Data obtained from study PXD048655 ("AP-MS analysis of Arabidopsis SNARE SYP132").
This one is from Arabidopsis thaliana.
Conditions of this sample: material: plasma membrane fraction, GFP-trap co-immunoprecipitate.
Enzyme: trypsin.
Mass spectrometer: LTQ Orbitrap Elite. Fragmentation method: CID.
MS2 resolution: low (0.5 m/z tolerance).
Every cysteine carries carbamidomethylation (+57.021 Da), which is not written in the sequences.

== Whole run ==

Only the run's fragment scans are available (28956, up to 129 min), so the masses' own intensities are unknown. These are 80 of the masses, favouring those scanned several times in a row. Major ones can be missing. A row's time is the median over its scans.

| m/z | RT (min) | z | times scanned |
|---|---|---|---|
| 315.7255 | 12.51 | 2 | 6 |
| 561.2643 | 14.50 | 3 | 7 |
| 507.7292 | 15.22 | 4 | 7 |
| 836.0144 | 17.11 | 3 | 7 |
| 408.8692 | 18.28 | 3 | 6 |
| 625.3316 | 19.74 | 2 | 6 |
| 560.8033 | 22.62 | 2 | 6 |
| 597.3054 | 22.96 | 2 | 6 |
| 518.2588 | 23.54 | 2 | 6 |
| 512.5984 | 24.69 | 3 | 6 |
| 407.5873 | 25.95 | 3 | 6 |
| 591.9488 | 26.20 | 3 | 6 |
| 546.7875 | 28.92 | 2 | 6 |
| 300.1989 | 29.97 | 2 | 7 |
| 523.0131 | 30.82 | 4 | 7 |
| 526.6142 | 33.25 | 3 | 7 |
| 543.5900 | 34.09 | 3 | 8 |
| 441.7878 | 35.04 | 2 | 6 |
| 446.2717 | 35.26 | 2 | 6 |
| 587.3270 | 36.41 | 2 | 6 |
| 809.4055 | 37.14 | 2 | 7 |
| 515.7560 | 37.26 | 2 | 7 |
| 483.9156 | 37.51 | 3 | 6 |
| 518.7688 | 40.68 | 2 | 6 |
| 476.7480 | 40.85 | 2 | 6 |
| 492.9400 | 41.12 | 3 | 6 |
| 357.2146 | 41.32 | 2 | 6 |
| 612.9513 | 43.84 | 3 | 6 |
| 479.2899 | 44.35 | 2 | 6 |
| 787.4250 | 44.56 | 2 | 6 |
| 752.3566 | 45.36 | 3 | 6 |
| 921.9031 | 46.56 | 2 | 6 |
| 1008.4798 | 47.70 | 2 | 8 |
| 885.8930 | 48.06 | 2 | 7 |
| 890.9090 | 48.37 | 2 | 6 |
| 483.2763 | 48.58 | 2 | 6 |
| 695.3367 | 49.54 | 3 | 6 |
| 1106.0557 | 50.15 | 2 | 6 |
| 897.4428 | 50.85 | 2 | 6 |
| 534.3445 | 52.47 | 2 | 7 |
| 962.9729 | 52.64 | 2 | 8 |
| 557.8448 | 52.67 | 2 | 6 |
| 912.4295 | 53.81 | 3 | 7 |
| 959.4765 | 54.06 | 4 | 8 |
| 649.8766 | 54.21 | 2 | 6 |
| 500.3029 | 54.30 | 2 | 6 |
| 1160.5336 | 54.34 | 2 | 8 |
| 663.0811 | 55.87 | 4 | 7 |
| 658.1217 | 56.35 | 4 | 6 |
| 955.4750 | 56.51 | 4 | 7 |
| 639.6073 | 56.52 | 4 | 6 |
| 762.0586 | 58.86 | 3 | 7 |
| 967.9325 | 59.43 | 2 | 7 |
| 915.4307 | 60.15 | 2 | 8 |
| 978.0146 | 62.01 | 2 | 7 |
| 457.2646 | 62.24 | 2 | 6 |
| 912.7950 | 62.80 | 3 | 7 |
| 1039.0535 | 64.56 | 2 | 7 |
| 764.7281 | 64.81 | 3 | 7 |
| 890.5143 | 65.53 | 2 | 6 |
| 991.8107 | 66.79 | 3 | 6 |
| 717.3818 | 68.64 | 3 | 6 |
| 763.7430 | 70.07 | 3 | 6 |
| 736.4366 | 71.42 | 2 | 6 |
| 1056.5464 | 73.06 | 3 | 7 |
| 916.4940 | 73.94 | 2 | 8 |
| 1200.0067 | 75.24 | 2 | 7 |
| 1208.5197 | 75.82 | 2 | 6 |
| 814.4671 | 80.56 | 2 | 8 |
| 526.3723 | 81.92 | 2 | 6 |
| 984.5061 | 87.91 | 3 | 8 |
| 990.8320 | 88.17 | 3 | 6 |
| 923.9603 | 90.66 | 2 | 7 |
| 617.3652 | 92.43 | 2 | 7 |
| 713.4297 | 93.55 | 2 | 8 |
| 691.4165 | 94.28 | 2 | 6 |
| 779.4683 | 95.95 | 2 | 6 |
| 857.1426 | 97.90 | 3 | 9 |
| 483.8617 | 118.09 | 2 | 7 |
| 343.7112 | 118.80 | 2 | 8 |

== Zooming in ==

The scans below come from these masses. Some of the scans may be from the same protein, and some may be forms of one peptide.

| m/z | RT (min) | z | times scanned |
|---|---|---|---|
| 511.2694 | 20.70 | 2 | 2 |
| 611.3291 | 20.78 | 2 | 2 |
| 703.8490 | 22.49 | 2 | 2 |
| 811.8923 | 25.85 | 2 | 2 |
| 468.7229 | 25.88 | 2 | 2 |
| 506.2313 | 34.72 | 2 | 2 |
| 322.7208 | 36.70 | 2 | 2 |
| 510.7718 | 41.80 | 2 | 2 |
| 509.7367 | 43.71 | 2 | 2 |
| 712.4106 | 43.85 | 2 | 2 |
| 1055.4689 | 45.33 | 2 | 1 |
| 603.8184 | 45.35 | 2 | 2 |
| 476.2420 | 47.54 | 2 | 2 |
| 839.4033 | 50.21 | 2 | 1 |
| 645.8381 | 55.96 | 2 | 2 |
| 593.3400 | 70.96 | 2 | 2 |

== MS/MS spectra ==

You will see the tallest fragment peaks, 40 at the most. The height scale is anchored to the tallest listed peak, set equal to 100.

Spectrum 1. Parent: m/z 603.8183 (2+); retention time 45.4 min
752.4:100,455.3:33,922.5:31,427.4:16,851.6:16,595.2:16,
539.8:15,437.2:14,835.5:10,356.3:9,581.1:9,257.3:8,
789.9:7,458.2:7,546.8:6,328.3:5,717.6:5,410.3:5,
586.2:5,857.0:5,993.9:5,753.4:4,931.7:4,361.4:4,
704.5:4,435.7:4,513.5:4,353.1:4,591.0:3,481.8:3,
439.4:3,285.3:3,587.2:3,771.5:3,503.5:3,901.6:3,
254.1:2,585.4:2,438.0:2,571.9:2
Sequence: GAGVAVPM(+15.99)FSVR
ID confidence: 0.90
Source protein: 4-alpha-glucanotransferase DPE2 (DPE2, Q8RXD9)
Interpreted peaks: {"285.3": "b4", "328.3": "a5", "356.3": "b5", "361.4": "y3", "427.4": "a6", "455.3": "b6", "539.8": "y10++", "595.2": "precursor-H2O++", "752.4": "y6", "753.4": "y6 M+1", "851.6": "y7", "922.5": "y8"}

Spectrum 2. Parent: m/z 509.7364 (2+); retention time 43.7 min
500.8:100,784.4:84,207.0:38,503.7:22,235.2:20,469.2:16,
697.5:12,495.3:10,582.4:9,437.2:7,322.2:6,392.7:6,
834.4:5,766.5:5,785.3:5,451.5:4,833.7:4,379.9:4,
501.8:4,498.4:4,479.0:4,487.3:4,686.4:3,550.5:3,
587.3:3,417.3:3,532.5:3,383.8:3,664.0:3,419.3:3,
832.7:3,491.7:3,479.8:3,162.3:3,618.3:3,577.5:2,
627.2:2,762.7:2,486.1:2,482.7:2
Sequence: SFSDIM(+15.99)FR
ID confidence: 0.99
Source protein: Formate--tetrahydrofolate ligase (THFS, Q9SPK5)
Interpreted peaks: {"235.2": "b2", "419.3": "b4-H2O", "437.2": "b4", "469.2": "y3", "500.8": "precursor-H2O++", "582.4": "y4", "697.5": "y5", "766.5": "y6-H2O", "784.4": "y6", "785.3": "y6 M+1"}

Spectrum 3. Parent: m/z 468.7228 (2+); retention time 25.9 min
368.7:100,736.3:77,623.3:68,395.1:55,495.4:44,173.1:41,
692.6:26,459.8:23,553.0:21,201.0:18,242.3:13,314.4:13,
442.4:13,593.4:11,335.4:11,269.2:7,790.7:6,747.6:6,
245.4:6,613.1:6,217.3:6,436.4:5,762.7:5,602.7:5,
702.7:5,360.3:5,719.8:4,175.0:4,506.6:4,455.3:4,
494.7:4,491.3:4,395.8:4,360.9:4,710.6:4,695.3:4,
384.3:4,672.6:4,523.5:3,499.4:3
Sequence: SILQCCR
ID confidence: 0.75
Interpreted peaks: {"173.1": "a2", "201.0": "b2", "314.4": "b3", "335.4": "y2", "368.7": "y5++", "442.4": "b4", "459.8": "precursor-H2O++", "495.4": "y3", "623.3": "y4", "736.3": "y5"}

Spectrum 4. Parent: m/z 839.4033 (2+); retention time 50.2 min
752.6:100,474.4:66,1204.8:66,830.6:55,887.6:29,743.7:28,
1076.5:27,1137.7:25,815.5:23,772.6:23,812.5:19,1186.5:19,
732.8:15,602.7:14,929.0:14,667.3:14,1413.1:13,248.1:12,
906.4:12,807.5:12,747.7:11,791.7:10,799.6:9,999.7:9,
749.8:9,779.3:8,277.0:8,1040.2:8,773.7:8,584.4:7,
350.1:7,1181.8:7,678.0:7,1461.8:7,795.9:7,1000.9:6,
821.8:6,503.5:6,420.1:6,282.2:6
Sequence: SSPW(+3.99)SELDGLQPETK
ID confidence: 0.85
Source protein: Methylenetetrahydrofolate reductase (NADH) 1 (MTHFR1, Q9SE60)
Interpreted peaks: {"248.1": "y2", "474.4": "y4", "584.4": "y5-H2O", "602.7": "y5", "743.7": "y13-H2O++", "752.6": "y13++", "772.6": "y7", "773.7": "y7 M+1", "791.7": "b7", "795.9": "y14++", "830.6": "precursor-H2O++", "887.6": "y8", "906.4": "b8", "1076.5": "b10", "1186.5": "b11-H2O", "1204.8": "b11"}

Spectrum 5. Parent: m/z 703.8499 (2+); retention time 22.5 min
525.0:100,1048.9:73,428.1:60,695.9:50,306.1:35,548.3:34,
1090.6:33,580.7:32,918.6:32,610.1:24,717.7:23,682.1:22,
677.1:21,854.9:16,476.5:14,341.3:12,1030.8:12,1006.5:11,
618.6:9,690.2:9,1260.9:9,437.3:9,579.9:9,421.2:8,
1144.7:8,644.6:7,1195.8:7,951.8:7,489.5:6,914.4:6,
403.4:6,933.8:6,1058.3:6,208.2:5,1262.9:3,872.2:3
Sequence: TEQPPHVEGDAVK
ID confidence: 0.99
Source protein: Chloroplast stem-loop binding protein of 41 kDa a, chloroplastic (CSP41A, Q9LYA9)
Interpreted peaks: {"341.3": "b3-H2O", "428.1": "y8++", "476.5": "y9++", "489.5": "y5", "525.0": "y10++", "618.6": "y6", "644.6": "y12-H2O++", "717.7": "y7", "854.9": "y8", "918.6": "b8", "933.8": "y9-H2O", "951.8": "y9", "1030.8": "y10-H2O", "1048.9": "y10", "1090.6": "b10", "1144.7": "b11-NH3", "1260.9": "b12"}

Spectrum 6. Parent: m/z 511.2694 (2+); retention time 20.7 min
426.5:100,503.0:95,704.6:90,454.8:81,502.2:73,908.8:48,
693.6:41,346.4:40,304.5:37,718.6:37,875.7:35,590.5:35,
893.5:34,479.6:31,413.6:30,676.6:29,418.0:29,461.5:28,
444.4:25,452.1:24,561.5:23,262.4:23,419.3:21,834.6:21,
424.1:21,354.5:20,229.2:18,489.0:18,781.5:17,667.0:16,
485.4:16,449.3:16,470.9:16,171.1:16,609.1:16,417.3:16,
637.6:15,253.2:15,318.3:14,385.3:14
Sequence: LGFNEDKAK
ID confidence: 0.99
Source protein: ATP-dependent Clp protease ATP-binding subunit CLPT1, chloroplastic (CLPT1, Q93WL3)
Interpreted peaks: {"171.1": "b2", "318.3": "b3", "346.4": "y3", "426.5": "y7++", "444.4": "y4-NH3", "454.8": "y8++", "461.5": "y4", "502.2": "precursor-H2O++", "561.5": "b5", "590.5": "y5", "676.6": "b6", "704.6": "y6", "834.6": "y7-NH3", "875.7": "b8", "908.8": "y8"}

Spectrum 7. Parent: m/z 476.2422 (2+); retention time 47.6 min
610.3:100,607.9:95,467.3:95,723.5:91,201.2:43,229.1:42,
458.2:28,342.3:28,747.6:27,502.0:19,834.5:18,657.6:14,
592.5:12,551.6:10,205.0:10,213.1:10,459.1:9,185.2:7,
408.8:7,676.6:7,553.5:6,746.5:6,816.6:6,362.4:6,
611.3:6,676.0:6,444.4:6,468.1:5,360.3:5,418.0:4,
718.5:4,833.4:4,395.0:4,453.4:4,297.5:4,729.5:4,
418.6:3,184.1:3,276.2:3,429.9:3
Sequence: DLLGW(+3.99)ESK
ID confidence: 0.85
Source protein: Chloroplast stem-loop binding protein of 41 kDa a, chloroplastic (CSP41A, Q9LYA9)
Interpreted peaks: {"201.2": "a2", "229.1": "b2", "342.3": "b3", "362.4": "y6++", "467.3": "precursor-H2O++", "553.5": "y4", "592.5": "y5-H2O", "610.3": "y5", "611.3": "y5 M+1", "718.5": "b6", "723.5": "y6"}

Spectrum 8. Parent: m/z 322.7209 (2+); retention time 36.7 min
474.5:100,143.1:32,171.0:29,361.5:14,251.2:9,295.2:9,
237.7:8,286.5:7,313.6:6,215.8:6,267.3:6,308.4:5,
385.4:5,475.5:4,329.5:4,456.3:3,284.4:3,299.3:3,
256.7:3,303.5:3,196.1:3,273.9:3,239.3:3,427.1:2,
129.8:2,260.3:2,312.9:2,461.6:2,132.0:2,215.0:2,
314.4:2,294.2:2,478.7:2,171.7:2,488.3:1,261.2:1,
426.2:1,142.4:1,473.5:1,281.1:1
Sequence: none found

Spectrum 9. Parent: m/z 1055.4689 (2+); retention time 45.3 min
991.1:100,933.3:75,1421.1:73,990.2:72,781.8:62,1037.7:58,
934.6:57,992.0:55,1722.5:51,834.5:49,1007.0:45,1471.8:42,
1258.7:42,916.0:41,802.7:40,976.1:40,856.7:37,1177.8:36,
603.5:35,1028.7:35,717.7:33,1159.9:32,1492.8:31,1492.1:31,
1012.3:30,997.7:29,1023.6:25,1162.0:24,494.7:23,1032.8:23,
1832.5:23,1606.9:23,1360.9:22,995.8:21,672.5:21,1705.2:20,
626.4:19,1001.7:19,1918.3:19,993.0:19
Sequence: SASEEDAGSDDLESSEIKQL
ID confidence: 0.99
Source protein: hypothetical protein (AXX17_At2g22160, A0A178VTP7)
Interpreted peaks: {"672.5": "b7-H2O", "717.7": "y6", "834.5": "b9", "933.3": "y17++", "990.2": "b19++", "1012.3": "y19++", "1162.0": "y10", "1177.8": "b12", "1421.1": "y13", "1492.1": "y14", "1606.9": "y15"}

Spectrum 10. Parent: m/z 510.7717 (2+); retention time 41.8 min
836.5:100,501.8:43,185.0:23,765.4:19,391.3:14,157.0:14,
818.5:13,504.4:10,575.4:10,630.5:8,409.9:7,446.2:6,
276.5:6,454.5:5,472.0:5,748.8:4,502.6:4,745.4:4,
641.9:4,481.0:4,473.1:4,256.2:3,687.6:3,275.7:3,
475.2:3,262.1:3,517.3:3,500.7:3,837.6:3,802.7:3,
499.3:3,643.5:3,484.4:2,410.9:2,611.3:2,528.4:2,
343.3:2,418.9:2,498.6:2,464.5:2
Sequence: AIAW(+3.99)AIDEK
ID confidence: 0.90
Source protein: ATP-dependent Clp protease ATP-binding subunit CLPT1, chloroplastic (CLPT1, Q93WL3)
Interpreted peaks: {"157.0": "a2", "185.0": "b2", "256.2": "b3", "391.3": "y3", "418.9": "y7++", "446.2": "b4", "499.3": "b5-H2O", "501.8": "precursor-H2O++", "504.4": "y4", "517.3": "b5", "575.4": "y5", "630.5": "b6", "745.4": "b7", "765.4": "y6", "818.5": "y7-H2O", "836.5": "y7", "837.6": "y7 M+1"}

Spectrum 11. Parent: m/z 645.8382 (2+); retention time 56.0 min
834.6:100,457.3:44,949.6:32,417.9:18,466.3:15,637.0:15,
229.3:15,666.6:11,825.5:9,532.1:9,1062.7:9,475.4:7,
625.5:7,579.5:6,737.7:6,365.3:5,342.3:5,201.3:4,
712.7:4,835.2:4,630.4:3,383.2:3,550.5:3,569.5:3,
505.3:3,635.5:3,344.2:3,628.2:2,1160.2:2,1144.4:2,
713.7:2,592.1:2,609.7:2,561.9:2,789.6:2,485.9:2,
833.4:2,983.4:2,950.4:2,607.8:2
Sequence: LDIDPASITW(+3.99)R
ID confidence: 0.85
Source protein: Formate--tetrahydrofolate ligase (THFS, Q9SPK5)
Interpreted peaks: {"201.3": "a2", "229.3": "b2", "342.3": "b3", "365.3": "y2", "417.9": "y7++", "457.3": "b4", "466.3": "y3", "475.4": "y8++", "532.1": "y9++", "579.5": "y4", "625.5": "b6", "637.0": "precursor-H2O++", "666.6": "y5", "712.7": "b7", "713.7": "b7 M+1", "825.5": "b8", "834.6": "y7", "949.6": "y8", "950.4": "y8 M+1", "1062.7": "y9"}

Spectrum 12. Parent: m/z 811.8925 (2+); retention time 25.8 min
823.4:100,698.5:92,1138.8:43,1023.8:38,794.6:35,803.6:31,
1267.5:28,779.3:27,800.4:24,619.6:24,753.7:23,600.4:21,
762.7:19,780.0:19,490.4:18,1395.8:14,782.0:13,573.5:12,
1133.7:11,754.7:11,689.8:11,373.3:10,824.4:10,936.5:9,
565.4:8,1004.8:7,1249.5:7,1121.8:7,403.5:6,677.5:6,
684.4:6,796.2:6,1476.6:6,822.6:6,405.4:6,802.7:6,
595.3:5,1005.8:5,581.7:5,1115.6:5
Sequence: VQKEDSIGFESGGNR
ID confidence: 0.99
Source protein: 4-alpha-glucanotransferase DPE2 (DPE2, Q8RXD9)
Interpreted peaks: {"490.4": "y5", "600.4": "b5", "619.6": "y6", "698.5": "y13++", "753.7": "y14-H2O++", "762.7": "y14++", "800.4": "b7", "823.4": "y8", "824.4": "y8 M+1", "936.5": "y9", "1004.8": "b9", "1005.8": "b9 M+1", "1023.8": "y10", "1115.6": "b10-H2O", "1121.8": "y11-NH3", "1133.7": "b10", "1138.8": "y11", "1267.5": "y12", "1395.8": "y13"}

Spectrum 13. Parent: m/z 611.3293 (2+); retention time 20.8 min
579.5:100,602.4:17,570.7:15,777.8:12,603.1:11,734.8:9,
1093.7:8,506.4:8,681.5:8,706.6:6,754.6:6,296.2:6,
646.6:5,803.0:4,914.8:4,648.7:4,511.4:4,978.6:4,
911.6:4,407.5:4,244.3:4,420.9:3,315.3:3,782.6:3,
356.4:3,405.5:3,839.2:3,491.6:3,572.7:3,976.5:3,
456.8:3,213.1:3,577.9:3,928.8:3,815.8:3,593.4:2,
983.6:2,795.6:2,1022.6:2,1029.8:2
Sequence: KDSNATVVLM(+15.99)K
ID confidence: 0.99
Source protein: hypothetical protein (AXX17_At2g22160, A0A178VTP7)
Interpreted peaks: {"244.3": "b2", "506.4": "y4", "602.4": "precursor-H2O++", "706.6": "y6", "911.6": "b9-NH3", "978.6": "y9", "1093.7": "y10"}

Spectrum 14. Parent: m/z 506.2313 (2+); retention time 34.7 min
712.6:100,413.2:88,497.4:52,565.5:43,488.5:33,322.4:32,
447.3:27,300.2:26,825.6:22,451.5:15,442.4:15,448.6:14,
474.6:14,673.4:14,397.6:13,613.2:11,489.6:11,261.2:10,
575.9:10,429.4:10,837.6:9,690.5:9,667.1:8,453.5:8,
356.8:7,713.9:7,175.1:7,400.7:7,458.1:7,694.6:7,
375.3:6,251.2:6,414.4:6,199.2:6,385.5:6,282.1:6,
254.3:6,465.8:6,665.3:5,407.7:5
Sequence: DAIM(+15.99)NEFR
ID confidence: 0.99
Source protein: Eukaryotic initiation factor 4A-III homolog (EIF4A3, Q94A52)
Interpreted peaks: {"175.1": "y1", "282.1": "b3-H2O", "300.2": "b3", "322.4": "y2", "356.8": "y5++", "413.2": "y6++", "429.4": "b4-H2O", "447.3": "b4", "451.5": "y3", "497.4": "precursor-H2O++", "565.5": "y4", "673.4": "b6-NH3", "690.5": "b6", "694.6": "y5-H2O", "712.6": "y5", "825.6": "y6", "837.6": "b7"}

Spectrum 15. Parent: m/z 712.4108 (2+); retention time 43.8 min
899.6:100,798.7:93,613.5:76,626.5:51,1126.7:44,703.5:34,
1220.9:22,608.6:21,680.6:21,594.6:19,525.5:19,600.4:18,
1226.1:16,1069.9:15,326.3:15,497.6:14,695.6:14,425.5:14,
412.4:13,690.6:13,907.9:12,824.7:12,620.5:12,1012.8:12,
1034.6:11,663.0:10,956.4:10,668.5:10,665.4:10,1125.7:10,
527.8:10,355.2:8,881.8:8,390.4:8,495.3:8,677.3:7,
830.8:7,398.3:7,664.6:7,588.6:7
Sequence: VVVGGITPTPLGEGK
ID confidence: 0.99
Source protein: Formate--tetrahydrofolate ligase (THFS, Q9SPK5)
Interpreted peaks: {"355.2": "b4", "390.4": "y4", "412.4": "b5", "497.6": "a6", "525.5": "b6", "600.4": "y6", "608.6": "b7-H2O", "613.5": "y13++", "626.5": "b7", "663.0": "y14++", "695.6": "a8", "703.5": "precursor-H2O++", "798.7": "y8", "824.7": "b9", "899.6": "y9", "1012.8": "y10", "1034.6": "b11", "1069.9": "y11", "1126.7": "y12", "1220.9": "b13"}

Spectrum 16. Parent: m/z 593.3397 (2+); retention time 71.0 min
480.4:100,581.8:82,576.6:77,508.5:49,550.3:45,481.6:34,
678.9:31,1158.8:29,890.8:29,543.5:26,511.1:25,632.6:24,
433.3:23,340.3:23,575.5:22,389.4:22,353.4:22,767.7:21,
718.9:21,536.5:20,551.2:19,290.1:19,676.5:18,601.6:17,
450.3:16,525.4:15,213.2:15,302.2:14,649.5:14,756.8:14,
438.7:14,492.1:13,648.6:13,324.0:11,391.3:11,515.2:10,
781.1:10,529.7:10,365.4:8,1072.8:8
Sequence: none found

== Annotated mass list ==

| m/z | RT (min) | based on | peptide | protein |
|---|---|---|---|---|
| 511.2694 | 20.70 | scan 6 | LGFNEDKAK | CLPT1 |
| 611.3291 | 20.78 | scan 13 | KDSNATVVLM(+15.99)K | hypothetical protein (A0A178VTP7) |
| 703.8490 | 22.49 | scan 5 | TEQPPHVEGDAVK | CSP41A |
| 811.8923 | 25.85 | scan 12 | VQKEDSIGFESGGNR | DPE2 |
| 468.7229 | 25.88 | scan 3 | SILQCCR (uncertain) | - |
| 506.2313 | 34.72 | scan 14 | DAIM(+15.99)NEFR | EIF4A3 |
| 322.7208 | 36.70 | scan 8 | unassigned | - |
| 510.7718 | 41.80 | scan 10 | AIAW(+3.99)AIDEK | CLPT1 |
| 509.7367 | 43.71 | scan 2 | SFSDIM(+15.99)FR | THFS |
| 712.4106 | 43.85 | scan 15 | VVVGGITPTPLGEGK | THFS |
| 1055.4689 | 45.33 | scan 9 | SASEEDAGSDDLESSEIKQL | hypothetical protein (A0A178VTP7) |
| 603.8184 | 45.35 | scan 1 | GAGVAVPM(+15.99)FSVR | DPE2 |
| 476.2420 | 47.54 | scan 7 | DLLGW(+3.99)ESK | CSP41A |
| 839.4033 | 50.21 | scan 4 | SSPW(+3.99)SELDGLQPETK | MTHFR1 |
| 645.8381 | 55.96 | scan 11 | LDIDPASITW(+3.99)R | THFS |
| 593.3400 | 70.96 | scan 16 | unassigned | - |

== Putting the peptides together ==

- Scans 1 and 12: 2 peptides of 4-alpha-glucanotransferase DPE2 (DPE2, Q8RXD9). These scans cover residues 228-242 and 270-281 of its 955 residues.
- Scans 2, 11 and 15: 3 peptides of Formate--tetrahydrofolate ligase (THFS, Q9SPK5). These scans cover residues 70-84, 187-194 and 220-230 of its 634 residues.
- Scans 5 and 7: 2 peptides of Chloroplast stem-loop binding protein of 41 kDa a, chloroplastic (CSP41A, Q9LYA9). These scans cover residues 199-211 and 357-364 of its 406 residues.
- Scans 6 and 10: 2 peptides of ATP-dependent Clp protease ATP-binding subunit CLPT1, chloroplastic (CLPT1, Q93WL3). These scans cover residues 170-178 and 211-219 of its 238 residues.
- Scans 9 and 13: 2 peptides of hypothetical protein (AXX17_At2g22160, A0A178VTP7). These scans cover residues 163-173 and 207-226 of its 230 residues.